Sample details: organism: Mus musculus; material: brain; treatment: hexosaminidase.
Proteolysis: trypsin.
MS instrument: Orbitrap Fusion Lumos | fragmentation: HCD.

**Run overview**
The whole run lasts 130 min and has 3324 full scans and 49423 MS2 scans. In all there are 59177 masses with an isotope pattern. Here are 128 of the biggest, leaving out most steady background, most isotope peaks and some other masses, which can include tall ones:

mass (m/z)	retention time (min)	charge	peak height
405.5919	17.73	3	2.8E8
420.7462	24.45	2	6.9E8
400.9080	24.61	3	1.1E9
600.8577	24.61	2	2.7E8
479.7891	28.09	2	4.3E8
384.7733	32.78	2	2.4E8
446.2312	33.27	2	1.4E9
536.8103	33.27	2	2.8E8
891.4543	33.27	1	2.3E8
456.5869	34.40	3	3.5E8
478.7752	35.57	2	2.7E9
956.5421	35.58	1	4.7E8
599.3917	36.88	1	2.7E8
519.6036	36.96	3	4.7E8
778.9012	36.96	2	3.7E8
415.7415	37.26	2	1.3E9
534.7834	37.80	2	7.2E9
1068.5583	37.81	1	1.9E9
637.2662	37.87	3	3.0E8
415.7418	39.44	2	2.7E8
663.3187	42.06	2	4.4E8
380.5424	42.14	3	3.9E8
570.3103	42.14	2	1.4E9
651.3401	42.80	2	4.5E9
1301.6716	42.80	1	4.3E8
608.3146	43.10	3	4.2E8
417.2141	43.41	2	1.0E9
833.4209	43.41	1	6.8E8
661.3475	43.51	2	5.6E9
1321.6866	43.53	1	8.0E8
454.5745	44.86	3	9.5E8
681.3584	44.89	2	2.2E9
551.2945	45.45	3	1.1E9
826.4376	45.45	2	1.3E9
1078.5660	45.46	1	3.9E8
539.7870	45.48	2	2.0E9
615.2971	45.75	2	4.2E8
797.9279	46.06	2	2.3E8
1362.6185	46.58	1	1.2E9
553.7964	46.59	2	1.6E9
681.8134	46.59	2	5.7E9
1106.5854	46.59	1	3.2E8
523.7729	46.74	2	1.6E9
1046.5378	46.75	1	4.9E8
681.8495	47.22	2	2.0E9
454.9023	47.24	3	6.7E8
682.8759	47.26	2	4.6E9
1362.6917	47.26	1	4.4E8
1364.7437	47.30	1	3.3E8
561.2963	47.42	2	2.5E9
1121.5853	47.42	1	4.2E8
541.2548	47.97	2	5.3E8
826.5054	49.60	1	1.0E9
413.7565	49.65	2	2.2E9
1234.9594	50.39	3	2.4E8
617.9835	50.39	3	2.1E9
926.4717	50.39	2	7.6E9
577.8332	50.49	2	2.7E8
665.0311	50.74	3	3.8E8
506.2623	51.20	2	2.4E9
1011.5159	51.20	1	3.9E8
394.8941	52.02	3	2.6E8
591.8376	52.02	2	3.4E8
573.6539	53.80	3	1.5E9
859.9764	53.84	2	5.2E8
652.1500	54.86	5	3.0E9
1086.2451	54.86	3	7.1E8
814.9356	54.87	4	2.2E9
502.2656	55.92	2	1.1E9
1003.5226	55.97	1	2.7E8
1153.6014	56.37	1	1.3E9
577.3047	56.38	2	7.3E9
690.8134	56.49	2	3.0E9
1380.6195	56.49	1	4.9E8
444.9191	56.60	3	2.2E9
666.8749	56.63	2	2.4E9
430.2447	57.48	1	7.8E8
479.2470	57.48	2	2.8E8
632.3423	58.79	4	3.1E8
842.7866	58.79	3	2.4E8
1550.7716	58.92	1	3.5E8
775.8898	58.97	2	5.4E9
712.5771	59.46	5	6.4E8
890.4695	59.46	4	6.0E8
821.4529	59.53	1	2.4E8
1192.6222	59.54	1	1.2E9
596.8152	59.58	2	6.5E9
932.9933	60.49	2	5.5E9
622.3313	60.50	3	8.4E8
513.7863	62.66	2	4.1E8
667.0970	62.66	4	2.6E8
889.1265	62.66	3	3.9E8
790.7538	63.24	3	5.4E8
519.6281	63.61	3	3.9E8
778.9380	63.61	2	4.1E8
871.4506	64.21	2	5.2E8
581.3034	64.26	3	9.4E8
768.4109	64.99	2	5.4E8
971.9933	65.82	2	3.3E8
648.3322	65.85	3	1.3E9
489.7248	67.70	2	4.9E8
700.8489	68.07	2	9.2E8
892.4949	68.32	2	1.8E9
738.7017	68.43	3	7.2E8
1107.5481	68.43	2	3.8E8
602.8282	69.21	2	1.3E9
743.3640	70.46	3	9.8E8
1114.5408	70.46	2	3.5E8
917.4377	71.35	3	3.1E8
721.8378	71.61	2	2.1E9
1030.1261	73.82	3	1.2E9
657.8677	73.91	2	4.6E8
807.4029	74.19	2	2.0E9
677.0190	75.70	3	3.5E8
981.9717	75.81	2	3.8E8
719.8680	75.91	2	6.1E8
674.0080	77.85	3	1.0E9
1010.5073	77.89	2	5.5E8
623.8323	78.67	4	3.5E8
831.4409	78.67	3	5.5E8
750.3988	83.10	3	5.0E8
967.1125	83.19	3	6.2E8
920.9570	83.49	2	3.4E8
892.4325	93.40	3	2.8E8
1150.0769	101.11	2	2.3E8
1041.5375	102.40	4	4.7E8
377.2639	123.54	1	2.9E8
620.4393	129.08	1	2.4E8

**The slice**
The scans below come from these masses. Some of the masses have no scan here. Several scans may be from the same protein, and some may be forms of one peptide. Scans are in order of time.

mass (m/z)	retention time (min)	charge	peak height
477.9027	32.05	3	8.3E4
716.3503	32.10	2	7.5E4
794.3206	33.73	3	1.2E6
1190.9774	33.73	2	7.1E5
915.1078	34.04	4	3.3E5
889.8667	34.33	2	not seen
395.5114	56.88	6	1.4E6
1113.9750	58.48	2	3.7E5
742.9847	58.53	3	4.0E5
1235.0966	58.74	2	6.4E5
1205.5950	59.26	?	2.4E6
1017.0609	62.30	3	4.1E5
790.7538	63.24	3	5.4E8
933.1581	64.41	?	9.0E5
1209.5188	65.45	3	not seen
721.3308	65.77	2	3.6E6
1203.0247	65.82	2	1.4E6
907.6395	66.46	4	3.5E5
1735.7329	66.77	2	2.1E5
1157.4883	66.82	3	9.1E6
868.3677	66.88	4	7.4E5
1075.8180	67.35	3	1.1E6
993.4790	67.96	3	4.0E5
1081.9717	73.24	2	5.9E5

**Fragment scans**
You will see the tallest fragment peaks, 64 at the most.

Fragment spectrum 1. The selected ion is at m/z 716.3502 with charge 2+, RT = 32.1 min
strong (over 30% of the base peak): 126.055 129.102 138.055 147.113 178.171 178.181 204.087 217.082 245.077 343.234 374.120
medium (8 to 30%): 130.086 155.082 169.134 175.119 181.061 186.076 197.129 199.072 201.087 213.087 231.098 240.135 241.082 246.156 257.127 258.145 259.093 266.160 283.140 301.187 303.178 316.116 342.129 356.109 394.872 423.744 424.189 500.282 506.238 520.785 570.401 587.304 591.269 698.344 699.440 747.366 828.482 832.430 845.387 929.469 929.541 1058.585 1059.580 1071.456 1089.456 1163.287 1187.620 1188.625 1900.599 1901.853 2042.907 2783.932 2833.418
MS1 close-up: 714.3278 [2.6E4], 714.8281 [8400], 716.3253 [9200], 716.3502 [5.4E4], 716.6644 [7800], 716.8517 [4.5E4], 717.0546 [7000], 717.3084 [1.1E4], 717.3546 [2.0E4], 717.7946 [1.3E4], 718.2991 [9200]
Possible peptides:
1) DEEETEEKVPVK	near certain, 99%
Source protein: Nucleophosmin (Npm1, Q61937)
Peak identities: y1-H2O = 129.102; y1-NH3 = 130.086; y1 = 147.113; a2 = 217.082; b2 = 245.077; y3 = 343.234; b3-H2O = 356.109; b3 = 374.120; y9-H2O^2 = 520.785; y5 = 570.401; y6 = 699.440; y7 = 828.482; y8 = 929.541; y9 = 1058.585; b9-H2O = 1071.456; b9 = 1089.456; y10 = 1187.620; y10+i = 1188.625

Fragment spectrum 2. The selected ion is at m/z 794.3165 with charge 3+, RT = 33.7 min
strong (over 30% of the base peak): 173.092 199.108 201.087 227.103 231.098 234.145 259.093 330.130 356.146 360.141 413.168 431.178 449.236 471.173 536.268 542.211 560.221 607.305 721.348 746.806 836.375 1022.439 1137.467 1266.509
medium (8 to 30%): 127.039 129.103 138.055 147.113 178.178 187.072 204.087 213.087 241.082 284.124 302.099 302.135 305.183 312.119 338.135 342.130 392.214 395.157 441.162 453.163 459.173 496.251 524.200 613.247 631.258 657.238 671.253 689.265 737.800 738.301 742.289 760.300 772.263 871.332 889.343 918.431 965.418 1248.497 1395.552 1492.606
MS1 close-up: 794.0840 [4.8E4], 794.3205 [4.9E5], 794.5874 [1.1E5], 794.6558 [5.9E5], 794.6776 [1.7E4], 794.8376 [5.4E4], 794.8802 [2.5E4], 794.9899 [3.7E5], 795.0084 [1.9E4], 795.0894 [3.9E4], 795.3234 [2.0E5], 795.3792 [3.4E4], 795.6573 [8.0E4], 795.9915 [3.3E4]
Possible peptides:
1) AETEEAEEPEEDGEDNASGSASK	very likely, 90%
Source protein: Microtubule-associated protein 1B (Map1b, P14873)
Peak identities: y1-H2O = 129.103; y1 = 147.113; a2 = 173.092; internal-GE = 187.072; internal-EP-CO = 199.108; b2 = 201.087; internal-ET-H2O = 213.087; internal-EP = 227.103; internal-ET = 231.098; y2 = 234.145; internal-EE-H2O = 241.082; internal-EE = 259.093; b3-H2O = 284.124; internal-EDG = 302.099; b3 = 302.135; y3 = 305.183; internal-EEA-H2O = 312.119; internal-EEA = 330.130; internal-EEP-H2O = 338.135; internal-ETE-H2O = 342.130; internal-EEP = 356.146; internal-ETE = 360.141; y4 = 392.214; b4-H2O = 413.168; b4 = 431.178; y5 = 449.236; internal-EEAE = 459.173; internal-PEED = 471.173; y6 = 536.268; b5-H2O = 542.211; b5 = 560.221; y7 = 607.305; b6-H2O = 613.247; b6 = 631.258; internal-PEEDGE = 657.238; y8 = 721.348; y15-H2O^2 = 737.800; y15-H2O^2+i = 738.301; b7-H2O = 742.289; y15^2 = 746.806; b7 = 760.300; y9 = 836.375; b8-H2O = 871.332; b8 = 889.343; y10 = 965.418; y11 = 1022.439; y12 = 1137.467; y13-H2O = 1248.497; y13 = 1266.509; y14 = 1395.552; y15 = 1492.606

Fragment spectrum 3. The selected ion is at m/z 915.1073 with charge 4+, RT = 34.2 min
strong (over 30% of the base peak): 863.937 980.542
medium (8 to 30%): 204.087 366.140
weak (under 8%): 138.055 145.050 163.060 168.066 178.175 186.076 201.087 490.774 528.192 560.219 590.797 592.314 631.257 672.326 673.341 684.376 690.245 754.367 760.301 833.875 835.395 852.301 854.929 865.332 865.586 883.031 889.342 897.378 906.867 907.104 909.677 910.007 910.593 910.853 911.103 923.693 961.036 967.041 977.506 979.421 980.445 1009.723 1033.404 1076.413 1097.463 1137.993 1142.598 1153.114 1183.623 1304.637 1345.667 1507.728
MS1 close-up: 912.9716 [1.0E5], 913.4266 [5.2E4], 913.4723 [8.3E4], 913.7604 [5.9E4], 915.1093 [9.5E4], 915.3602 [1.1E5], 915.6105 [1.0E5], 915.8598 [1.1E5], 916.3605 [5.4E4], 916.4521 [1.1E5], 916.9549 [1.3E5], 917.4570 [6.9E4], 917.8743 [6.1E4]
Possible peptides:
1) AETEEAEEPEEDGEDNASGSASKHS[Phospho]PTEDDESAK	long shot, 20%
2) AETEEAEEPEEDGEDNASGSASKHSPTEDDES[Phospho]AK	long shot, 15%
3) AETEEAEEPEEDGEDNAS[Phospho]GSASKHSPTEDDESAK	long shot, 5%
4) other	toss-up, 60%
The fragments leave the site open.
Source protein: Microtubule-associated protein 1B (Map1b, P14873), if the peptide is right
Peak identities (top candidate): b2 = 201.087; b5 = 560.219; b6 = 631.257; b7 = 760.301; b8 = 889.342; y17^2 = 906.867; p-NH3^4 = 910.853; p-NH3^4+i = 911.103; y26^3 = 923.693; y28^3 = 1009.723; y29^3 = 1033.404; y30^3 = 1076.413; y32^3 = 1153.114

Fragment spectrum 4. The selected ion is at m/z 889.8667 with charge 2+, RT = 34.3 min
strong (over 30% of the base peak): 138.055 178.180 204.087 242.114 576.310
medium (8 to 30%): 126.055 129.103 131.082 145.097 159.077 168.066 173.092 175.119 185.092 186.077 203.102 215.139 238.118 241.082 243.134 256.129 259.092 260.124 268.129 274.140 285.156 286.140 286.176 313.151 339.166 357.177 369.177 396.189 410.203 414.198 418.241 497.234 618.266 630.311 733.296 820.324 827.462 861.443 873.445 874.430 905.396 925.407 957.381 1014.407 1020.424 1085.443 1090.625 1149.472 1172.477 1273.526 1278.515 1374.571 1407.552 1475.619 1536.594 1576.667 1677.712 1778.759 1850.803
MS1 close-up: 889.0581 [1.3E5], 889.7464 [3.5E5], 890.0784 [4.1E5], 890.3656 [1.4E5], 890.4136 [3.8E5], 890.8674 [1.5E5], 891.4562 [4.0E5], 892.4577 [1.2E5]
Possible peptides:
1) IEEEEEDENEDSGVR	very likely, 90%
Source protein: Sickle tail protein (Skt, A2AQ25)
Peak identities: y1 = 175.119; a2 = 215.139; b2 = 243.134; y4 = 418.241; y8 = 905.396; y9 = 1020.424; y10 = 1149.472; y11 = 1278.515; y12 = 1407.552; y13 = 1536.594
Likely co-fragmented peptide: SATATTTAIATTTTTTSAGHSDC[Carbamidomethyl]SSHK (3+, m/z 889.75): b2 = 159.077; b3 = 260.124; y5 = 618.266; y6 = 733.296; y7 = 820.324; y8 = 957.381; y9 = 1014.407; y10 = 1085.443; y11 = 1172.477; y12 = 1273.526; y13 = 1374.571; y14 = 1475.619; y15 = 1576.667; y16 = 1677.712; y17 = 1778.759

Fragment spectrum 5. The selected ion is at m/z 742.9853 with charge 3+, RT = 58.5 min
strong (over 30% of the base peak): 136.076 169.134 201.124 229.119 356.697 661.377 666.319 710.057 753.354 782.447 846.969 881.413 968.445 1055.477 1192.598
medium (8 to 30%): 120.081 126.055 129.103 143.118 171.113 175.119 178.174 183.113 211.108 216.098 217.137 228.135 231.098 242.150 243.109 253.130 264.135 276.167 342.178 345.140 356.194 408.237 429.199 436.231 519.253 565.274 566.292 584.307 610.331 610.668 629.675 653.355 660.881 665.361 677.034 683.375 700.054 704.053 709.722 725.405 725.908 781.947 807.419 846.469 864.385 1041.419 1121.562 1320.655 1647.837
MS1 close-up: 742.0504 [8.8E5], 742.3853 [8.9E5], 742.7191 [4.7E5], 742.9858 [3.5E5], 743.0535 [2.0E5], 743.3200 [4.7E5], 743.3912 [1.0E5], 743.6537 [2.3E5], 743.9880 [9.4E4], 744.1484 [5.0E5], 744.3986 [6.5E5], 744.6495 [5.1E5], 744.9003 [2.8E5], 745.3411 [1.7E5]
Possible peptides:
1) LMSQESYSDMSSQSFNETR	near certain, 98%
Source protein: Prickle-like protein 2 (Prickle2, Q80Y24)
Peak identities: imm F = 120.081; imm Y = 136.076; y1 = 175.119; a2 = 217.137; y2 = 276.167; internal-SQE = 345.140; y4 = 519.253; y5 = 666.319; y6 = 753.354; y7-NH3 = 864.385; y7 = 881.413; y8 = 968.445; b9 = 1041.419; y9 = 1055.477

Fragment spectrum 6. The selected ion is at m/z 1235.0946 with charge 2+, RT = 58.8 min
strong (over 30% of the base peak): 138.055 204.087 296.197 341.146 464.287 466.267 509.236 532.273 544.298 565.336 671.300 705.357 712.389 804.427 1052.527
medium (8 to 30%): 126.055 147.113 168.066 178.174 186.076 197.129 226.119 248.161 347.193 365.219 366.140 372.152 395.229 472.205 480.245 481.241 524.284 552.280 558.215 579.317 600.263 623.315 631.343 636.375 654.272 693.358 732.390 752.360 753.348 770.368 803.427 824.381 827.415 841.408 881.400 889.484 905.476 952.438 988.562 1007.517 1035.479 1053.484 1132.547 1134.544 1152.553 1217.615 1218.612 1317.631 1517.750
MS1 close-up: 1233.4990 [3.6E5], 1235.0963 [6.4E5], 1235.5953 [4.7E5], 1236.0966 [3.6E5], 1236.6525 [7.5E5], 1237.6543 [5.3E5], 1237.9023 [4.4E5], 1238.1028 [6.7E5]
Possible peptides:
1) VTVDHAEEATVGQAEEATVGQAEK	near certain, 99%
Source protein: A-kinase anchor protein 5 (Akap5, D3YVF0)
Peak identities: y1 = 147.113; y3 = 347.193; a5 = 524.284; y5 = 532.273; b5 = 552.280; b6 = 623.315; y6 = 631.343; y7 = 732.390; b7 = 752.360; y8 = 803.427; b8 = 881.400; b9 = 952.438; b10-H2O = 1035.479; b10 = 1053.484; y11 = 1132.547; b11-H2O = 1134.544; b11 = 1152.553; y13 = 1317.631; y15 = 1517.750

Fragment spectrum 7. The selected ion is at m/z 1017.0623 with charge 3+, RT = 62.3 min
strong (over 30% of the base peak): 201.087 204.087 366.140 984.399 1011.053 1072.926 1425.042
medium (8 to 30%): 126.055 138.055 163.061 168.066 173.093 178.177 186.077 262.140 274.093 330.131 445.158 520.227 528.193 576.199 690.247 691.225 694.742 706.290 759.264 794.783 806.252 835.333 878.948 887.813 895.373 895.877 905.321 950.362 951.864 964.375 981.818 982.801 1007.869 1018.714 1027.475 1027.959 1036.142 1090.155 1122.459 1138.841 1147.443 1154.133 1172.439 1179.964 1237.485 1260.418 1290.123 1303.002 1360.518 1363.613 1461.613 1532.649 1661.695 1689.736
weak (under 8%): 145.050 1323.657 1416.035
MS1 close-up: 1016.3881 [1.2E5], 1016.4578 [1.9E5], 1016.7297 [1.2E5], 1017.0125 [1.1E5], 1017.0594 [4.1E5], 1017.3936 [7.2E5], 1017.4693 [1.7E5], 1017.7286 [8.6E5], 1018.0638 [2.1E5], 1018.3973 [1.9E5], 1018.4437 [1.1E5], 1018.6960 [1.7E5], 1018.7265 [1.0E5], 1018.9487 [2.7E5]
Possible peptides:
1) AEEDMDDVLEKGEAEQS[Phospho]EEEGEEEDK	near certain, 98%
Source protein: Microtubule-associated protein 1B (Map1b, P14873)
Peak identities: a2 = 173.093; b2 = 201.087; y2 = 262.140; b3 = 330.131; b4 = 445.158; y4 = 520.227; b5 = 576.199; b6 = 691.225; y11^2 = 694.742; y6 = 706.290; y12^2 = 759.264; y13^2 = 794.783; b7 = 806.252; y7 = 835.333; y15^2 = 887.813; b16^2 = 895.373; b16^2+i = 895.877; b8 = 905.321; y24^3 = 950.362; y16^2 = 951.864; y8 = 964.375; p-H3PO4^3 = 984.399; y17-NH3^2 = 1007.869; p-H2O^3 = 1011.053; y18^2 = 1072.926; y19^2 = 1122.459; b10 = 1147.443; b20^2 = 1172.439; y20^2 = 1179.964; y21^2 = 1237.485; y10 = 1260.418; y22^2 = 1303.002; y23^2 = 1360.518; y24-H2O^2 = 1416.035; y24^2 = 1425.042; b13 = 1461.613; b14 = 1532.649; b15 = 1661.695

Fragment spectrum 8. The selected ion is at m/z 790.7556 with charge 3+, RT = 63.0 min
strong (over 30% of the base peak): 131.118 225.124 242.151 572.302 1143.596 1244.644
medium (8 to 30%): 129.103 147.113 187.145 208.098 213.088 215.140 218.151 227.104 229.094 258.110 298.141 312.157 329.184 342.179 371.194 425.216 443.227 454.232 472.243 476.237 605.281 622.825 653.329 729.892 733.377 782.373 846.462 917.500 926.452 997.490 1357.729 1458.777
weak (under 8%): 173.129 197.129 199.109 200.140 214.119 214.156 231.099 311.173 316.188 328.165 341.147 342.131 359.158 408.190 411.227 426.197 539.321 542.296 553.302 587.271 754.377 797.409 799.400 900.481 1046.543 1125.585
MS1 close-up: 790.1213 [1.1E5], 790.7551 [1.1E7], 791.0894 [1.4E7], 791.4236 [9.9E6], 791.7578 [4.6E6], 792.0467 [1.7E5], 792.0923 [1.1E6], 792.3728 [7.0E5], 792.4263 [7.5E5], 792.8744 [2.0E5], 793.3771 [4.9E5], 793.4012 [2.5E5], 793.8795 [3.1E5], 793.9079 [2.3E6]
Possible peptides: none found

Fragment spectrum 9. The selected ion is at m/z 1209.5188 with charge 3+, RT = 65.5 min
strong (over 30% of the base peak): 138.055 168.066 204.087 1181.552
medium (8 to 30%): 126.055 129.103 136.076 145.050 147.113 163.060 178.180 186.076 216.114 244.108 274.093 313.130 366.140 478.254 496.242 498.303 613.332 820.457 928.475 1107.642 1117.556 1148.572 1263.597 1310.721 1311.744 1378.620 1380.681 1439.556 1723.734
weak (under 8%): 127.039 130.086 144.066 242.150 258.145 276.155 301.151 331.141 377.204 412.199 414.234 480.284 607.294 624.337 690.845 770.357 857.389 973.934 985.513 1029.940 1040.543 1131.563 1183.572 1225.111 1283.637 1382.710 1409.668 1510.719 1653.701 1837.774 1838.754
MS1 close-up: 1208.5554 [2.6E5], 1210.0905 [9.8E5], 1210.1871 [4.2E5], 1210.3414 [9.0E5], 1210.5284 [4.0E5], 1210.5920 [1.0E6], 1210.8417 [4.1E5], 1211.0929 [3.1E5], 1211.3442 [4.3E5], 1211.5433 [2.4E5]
Possible peptides:
1) RLLDDISNGYDDTEDGGHTLGDC[Carbamidomethyl]SYSYETTEK	very likely, 90%
Source protein: Microtubule-associated protein 1B (Map1b, P14873)
Peak identities: y1-H2O = 129.103; y1-NH3 = 130.086; imm Y = 136.076; y1 = 147.113; y2-H2O = 258.145; y2 = 276.155; y3 = 377.204; y4 = 478.254; b4 = 498.303; y5 = 607.294; b5 = 613.332; y6 = 770.357; y7 = 857.389; y12 = 1439.556; y14 = 1653.701

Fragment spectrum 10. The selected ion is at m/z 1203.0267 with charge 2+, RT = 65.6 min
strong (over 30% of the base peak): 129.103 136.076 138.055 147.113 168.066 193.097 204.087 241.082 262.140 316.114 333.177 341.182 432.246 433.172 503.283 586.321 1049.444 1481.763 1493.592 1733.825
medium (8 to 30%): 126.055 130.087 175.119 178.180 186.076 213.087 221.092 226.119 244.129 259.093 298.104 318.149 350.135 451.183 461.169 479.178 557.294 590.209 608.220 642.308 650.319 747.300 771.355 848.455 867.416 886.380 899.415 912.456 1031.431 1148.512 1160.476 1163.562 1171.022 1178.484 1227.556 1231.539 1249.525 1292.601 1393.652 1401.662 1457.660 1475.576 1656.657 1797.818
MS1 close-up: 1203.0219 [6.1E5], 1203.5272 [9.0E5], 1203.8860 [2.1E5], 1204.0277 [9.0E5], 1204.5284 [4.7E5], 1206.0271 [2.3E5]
Possible peptides:
1) EEGYEPDKTEAEDYVM[Oxidation]AVADK	near certain, 99%
Source protein: Microtubule-associated protein 1B (Map1b, P14873)
Peak identities: y1-H2O = 129.103; y1-NH3 = 130.087; imm Y = 136.076; y1 = 147.113; internal-GY-CO = 193.097; internal-PD = 213.087; internal-GY = 221.092; b2-H2O = 241.082; y2-H2O = 244.129; b2 = 259.093; y2 = 262.140; b3-H2O = 298.104; b3 = 316.114; internal-VM[Oxidation]A = 318.149; y3 = 333.177; internal-PDK = 341.182; internal-EGY = 350.135; y4 = 432.246; a4 = 451.183; b4-H2O = 461.169; b4 = 479.178; y5 = 503.283; y6-CH4SO = 586.321; b5-H2O = 590.209; b5 = 608.220; internal-PDKTEA = 642.308; y6 = 650.319; b13^2 = 747.300; y8-CH4SO = 848.455; y16-CH4SO^2 = 867.416; y16^2 = 899.415; y8 = 912.456; b9-H2O = 1031.431; b9 = 1049.444; b10-H2O = 1160.476; y11-CH4SO = 1163.562; p-CH4SO^2 = 1171.022; b10 = 1178.484; y11 = 1227.556; b11 = 1249.525; y12-CH4SO = 1292.601; y13-CH4SO = 1393.652; y13 = 1457.660; b13-H2O = 1475.576; b13 = 1493.592; b14 = 1656.657; y16-CH4SO = 1733.825; y16 = 1797.818

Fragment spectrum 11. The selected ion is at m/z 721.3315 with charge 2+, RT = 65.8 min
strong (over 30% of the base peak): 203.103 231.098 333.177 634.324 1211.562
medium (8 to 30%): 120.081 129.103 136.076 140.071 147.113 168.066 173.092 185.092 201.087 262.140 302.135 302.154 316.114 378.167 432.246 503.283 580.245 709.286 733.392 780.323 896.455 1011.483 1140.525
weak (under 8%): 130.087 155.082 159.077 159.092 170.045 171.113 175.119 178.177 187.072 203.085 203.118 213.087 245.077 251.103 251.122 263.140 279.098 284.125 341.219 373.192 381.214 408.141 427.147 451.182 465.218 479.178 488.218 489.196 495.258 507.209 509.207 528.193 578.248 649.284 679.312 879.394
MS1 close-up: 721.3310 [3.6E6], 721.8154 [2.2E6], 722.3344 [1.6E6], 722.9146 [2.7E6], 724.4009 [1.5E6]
Compared with scan 10, this peptide measures about 963.39 Da lighter. Shared peaks include that scan's y1, y2, y3, y4 and y5.
Possible peptides:
1) TEAEDYVMAVADK	near certain, 99%
Source protein: Microtubule-associated protein 1B (Map1b, P14873)
Peak identities: y1-H2O = 129.103; y1-NH3 = 130.087; imm Y = 136.076; y1 = 147.113; internal-AD-CO = 159.077; internal-AV = 171.113; internal-EA-CO = 173.092; internal-AD = 187.072; internal-EA = 201.087; internal-MA = 203.085; a2 = 203.103; b2-H2O = 213.087; b2 = 231.098; internal-ED = 245.077; internal-DY-CO = 251.103; y2 = 262.140; internal-YV = 263.140; internal-DY = 279.098; b3-H2O = 284.125; b3 = 302.135; internal-VMA = 302.154; internal-AED = 316.114; y3 = 333.177; internal-MAVA = 373.192; internal-DYV = 378.167; internal-EDY = 408.141; y4 = 432.246; internal-YVMA = 465.218; internal-AEDY = 479.178; y5 = 503.283; internal-EDYV = 507.209; internal-DYVM = 509.207; b5-H2O = 528.193; y6 = 634.324; y7 = 733.392; y8 = 896.455; y9 = 1011.483; y10 = 1140.525; y11 = 1211.562

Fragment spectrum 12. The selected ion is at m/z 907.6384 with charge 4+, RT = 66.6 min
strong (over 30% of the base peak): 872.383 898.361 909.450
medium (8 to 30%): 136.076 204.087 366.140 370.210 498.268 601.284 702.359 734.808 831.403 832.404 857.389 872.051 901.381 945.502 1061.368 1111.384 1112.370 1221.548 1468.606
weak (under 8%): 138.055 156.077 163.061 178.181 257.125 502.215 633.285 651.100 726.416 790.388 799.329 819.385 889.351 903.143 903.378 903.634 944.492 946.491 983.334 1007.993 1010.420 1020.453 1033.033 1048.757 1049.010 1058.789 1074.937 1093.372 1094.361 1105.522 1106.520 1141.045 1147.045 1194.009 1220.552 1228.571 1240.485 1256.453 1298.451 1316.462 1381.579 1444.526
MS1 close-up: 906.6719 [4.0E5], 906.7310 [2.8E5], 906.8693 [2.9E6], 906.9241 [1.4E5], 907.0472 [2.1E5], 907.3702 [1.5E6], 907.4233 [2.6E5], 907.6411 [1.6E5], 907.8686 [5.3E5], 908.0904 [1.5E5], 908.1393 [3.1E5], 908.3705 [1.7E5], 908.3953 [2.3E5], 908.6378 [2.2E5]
Possible peptides:
1) RLLDDISN[Deamidated]GYDDTEDGGHTLGDC[Carbamidomethyl]SYSYETTEK	toss-up, 50%
2) other	toss-up, 50%
Source protein: Microtubule-associated protein 1B (Map1b, P14873), if the peptide is right
Peak identities: imm Y = 136.076; y8-NH3^2 = 502.215; b6 = 726.416; y7 = 857.389; p-NH3^4 = 903.378; p-NH3^4+i = 903.634; y18^2 = 1010.420; y8 = 1020.453; y19^2 = 1074.937; y22^2 = 1240.485

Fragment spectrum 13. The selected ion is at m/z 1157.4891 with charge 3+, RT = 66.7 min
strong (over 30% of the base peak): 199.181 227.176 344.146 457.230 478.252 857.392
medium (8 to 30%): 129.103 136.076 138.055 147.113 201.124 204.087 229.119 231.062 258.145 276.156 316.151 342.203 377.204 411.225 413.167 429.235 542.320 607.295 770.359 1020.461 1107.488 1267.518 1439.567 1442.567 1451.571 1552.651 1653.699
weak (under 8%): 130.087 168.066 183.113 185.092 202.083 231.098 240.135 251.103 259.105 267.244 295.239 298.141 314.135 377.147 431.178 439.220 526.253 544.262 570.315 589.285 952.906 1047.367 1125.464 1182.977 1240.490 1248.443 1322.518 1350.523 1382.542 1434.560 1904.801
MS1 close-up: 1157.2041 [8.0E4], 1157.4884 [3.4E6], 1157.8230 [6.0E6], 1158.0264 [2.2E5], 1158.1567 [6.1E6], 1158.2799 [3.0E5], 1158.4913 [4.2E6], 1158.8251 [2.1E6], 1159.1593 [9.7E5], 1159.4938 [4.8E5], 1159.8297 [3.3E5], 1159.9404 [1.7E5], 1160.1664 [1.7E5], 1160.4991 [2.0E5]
Against scan 9, this peptide measures about 156.09 Da lighter. Recurring here: scan 9's y2, y3, y4, y5, y6, y7, y12 and y14.
Possible peptides:
1) LLDDISNGYDDTEDGGHTLGDC[Carbamidomethyl]SYSYETTEK	near certain, 99%
Source protein: Microtubule-associated protein 1B (Map1b, P14873)
Peak identities: y1-H2O = 129.103; y1-NH3 = 130.087; imm Y = 136.076; y1 = 147.113; internal-IS-H2O = 183.113; a2 = 199.181; internal-IS = 201.124; internal-SN = 202.083; b2 = 227.176; internal-LD = 229.119; internal-DD = 231.062; internal-TE = 231.098; internal-SY = 251.103; y2-H2O = 258.145; internal-SNG = 259.105; y2 = 276.156; internal-DIS-H2O = 298.141; internal-DIS = 316.151; b3 = 342.203; internal-LDD = 344.146; y3 = 377.204; a4 = 429.235; internal-DDIS = 431.178; b4-H2O = 439.220; b4 = 457.230; y4 = 478.252; a5 = 542.320; b5 = 570.315; y5-H2O = 589.285; y5 = 607.295; y6 = 770.359; y7 = 857.392; y17^2 = 952.906; y8 = 1020.461; y9 = 1107.488; y20^2 = 1125.464; y21^2 = 1182.977; y22^2 = 1240.490; y10 = 1267.518; y24^2 = 1350.523; y11 = 1382.542; y12 = 1439.567; y26-NH3^2 = 1442.567; y13 = 1552.651; y14 = 1653.699; y17 = 1904.801

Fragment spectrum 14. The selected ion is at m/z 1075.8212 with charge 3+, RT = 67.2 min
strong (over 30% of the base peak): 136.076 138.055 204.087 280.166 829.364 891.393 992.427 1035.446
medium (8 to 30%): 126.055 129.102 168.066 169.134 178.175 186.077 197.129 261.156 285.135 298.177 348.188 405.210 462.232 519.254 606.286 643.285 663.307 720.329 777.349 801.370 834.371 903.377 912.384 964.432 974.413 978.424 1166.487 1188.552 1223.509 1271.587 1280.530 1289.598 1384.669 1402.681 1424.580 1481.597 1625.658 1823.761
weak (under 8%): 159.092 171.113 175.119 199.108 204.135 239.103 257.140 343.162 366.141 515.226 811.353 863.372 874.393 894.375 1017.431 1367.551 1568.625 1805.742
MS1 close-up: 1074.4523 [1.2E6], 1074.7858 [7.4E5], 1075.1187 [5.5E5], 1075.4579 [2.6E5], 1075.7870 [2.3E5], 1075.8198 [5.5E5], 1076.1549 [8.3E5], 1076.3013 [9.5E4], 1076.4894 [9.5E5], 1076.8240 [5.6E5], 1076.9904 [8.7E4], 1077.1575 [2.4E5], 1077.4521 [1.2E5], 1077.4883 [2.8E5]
Possible peptides:
1) HFTEQWYPVTLPTGSGGSGGMGSGGGGGSGGGSGGK	near certain, 99%
Source protein: Ras/Rap GTPase-activating protein SynGAP (Syngap1, F6SEU4)
Peak identities: y1-H2O = 129.102; imm Y = 136.076; imm W = 159.092; internal-PV-CO = 169.134; internal-PT-CO = 171.113; internal-PV = 197.129; internal-PT = 199.108; y2 = 204.135; a2 = 257.140; y3 = 261.156; internal-PVT-H2O = 280.166; b2 = 285.135; internal-PVT = 298.177; internal-PTGS = 343.162; y4 = 348.188; y5 = 405.210; y6 = 462.232; b4 = 515.226; y7 = 519.254; y8 = 606.286; b5 = 643.285; y9 = 663.307; y10 = 720.329; y11 = 777.349; a6 = 801.370; b6-H2O = 811.353; b6 = 829.364; y12 = 834.371; y13 = 891.393; y25-H2O^2 = 903.377; y25^2 = 912.384; a7 = 964.432; b7-H2O = 974.413; y14 = 978.424; b7 = 992.427; y15-H2O = 1017.431; y15 = 1035.446; y16 = 1166.487; b9 = 1188.552; y17 = 1223.509; b10-H2O = 1271.587; y18 = 1280.530; b10 = 1289.598; y19 = 1367.551; b11-H2O = 1384.669; b11 = 1402.681; y20 = 1424.580; y21 = 1481.597; y22 = 1568.625; y23 = 1625.658; y25-H2O = 1805.742; y25 = 1823.761

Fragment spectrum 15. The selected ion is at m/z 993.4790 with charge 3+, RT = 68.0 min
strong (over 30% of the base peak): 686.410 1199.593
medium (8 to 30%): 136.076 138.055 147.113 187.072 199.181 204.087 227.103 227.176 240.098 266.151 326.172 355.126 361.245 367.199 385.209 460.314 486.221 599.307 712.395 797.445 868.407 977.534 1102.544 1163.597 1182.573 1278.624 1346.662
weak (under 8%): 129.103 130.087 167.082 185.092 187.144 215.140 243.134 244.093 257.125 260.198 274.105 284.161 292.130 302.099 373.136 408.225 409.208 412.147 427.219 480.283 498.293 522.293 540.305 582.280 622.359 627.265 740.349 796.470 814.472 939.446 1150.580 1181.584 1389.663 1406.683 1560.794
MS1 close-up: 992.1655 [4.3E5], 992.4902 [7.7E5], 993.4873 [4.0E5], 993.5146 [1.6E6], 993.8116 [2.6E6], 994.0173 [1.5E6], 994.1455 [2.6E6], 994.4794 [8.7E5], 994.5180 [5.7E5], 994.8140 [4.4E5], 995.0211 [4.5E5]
Possible peptides:
1) ILEENITSAEASGEQQDGEYQPEVTLK	near certain, 99%
Source protein: SRSF protein kinase 2 (Srpk2, A0A0R4J124)
Peak identities: y1-H2O = 129.103; y1-NH3 = 130.087; imm Y = 136.076; y1 = 147.113; internal-GE = 187.072; internal-IT-CO = 187.144; a2 = 199.181; internal-IT = 215.140; internal-PE = 227.103; b2 = 227.176; internal-LE = 243.134; internal-EN = 244.093; internal-QQ = 257.125; y2 = 260.198; internal-SGE = 274.105; internal-YQ = 292.130; internal-DGE = 302.099; internal-PEV = 326.172; internal-EEN-H2O = 355.126; y3 = 361.245; internal-EEN = 373.136; internal-PEVT = 427.219; y4 = 460.314; internal-LEEN = 486.221; internal-PEVTL = 540.305; b5-NH3 = 582.280; b5 = 599.307; y6 = 686.410; b6 = 712.395; y7-NH3 = 797.445; y7 = 814.472; y8 = 977.534; y10 = 1163.597; y11 = 1278.624; y12-NH3 = 1389.663; y12 = 1406.683
Likely co-fragmented peptide: AAPSVTLFPPSSEELQANK (2+, m/z 993.52): y10 = 1102.544; y11 = 1199.593; y12 = 1346.662; y14 = 1560.794

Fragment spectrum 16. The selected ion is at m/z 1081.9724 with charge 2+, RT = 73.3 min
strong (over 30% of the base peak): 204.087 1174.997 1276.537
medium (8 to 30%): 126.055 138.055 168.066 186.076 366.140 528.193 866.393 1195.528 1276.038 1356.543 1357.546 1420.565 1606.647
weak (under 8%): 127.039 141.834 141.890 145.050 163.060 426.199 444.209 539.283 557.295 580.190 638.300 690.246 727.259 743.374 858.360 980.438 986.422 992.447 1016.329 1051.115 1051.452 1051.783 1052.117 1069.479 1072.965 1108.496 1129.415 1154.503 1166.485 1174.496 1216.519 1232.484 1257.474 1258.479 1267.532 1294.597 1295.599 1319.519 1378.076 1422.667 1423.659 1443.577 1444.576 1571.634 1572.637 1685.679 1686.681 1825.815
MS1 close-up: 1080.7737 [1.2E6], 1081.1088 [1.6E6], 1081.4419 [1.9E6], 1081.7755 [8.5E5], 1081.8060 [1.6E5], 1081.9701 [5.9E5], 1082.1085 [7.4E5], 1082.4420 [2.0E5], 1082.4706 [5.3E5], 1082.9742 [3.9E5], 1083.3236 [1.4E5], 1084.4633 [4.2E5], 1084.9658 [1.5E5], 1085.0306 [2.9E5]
Possible peptides: not identified

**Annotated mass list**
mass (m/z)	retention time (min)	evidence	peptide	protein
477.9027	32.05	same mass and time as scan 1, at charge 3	DEEETEEKVPVK	Npm1
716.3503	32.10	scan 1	DEEETEEKVPVK	Npm1
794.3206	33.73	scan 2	AETEEAEEPEEDGEDNASGSASK	Map1b
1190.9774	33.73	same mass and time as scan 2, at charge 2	AETEEAEEPEEDGEDNASGSASK	Map1b
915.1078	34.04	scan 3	AETEEAEEPEEDGEDNASGSASKHS[Phospho]PTEDDESAK (only a guess)	Map1b, if the peptide is right
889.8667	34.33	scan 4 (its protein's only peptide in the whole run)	IEEEEEDENEDSGVR	Skt (rests on one peptide)
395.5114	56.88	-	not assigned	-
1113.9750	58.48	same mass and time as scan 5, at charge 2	LMSQESYSDMSSQSFNETR	Prickle2
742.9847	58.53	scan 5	LMSQESYSDMSSQSFNETR	Prickle2
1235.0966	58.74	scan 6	VTVDHAEEATVGQAEEATVGQAEK	Akap5
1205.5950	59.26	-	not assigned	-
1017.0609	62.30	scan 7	AEEDMDDVLEKGEAEQS[Phospho]EEEGEEEDK	Map1b
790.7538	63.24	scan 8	not assigned	-
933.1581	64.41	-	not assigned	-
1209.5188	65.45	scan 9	RLLDDISNGYDDTEDGGHTLGDC[Carbamidomethyl]SYSYETTEK	Map1b
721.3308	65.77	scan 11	TEAEDYVMAVADK	Map1b
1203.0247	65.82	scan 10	EEGYEPDKTEAEDYVM[Oxidation]AVADK	Map1b
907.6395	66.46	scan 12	RLLDDISN[Deamidated]GYDDTEDGGHTLGDC[Carbamidomethyl]SYSYETTEK (uncertain)	Map1b, if the peptide is right
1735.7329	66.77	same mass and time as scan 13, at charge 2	LLDDISNGYDDTEDGGHTLGDC[Carbamidomethyl]SYSYETTEK	Map1b
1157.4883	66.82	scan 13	LLDDISNGYDDTEDGGHTLGDC[Carbamidomethyl]SYSYETTEK	Map1b
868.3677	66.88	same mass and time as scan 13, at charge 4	LLDDISNGYDDTEDGGHTLGDC[Carbamidomethyl]SYSYETTEK	Map1b
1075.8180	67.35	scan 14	HFTEQWYPVTLPTGSGGSGGMGSGGGGGSGGGSGGK	Syngap1
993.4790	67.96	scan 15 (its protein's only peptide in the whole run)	ILEENITSAEASGEQQDGEYQPEVTLK	Srpk2 (rests on one peptide)
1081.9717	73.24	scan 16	not assigned	-

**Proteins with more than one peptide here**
- Scans 2, 7, 9, 10, 11 and 13: 6 peptides of Microtubule-associated protein 1B (Map1b, P14873). These scans cover residues 943-965, 997-1022, 1028-1048 and 1978-2009 of its 2464 residues. Scans 3 and 12 may belong here too.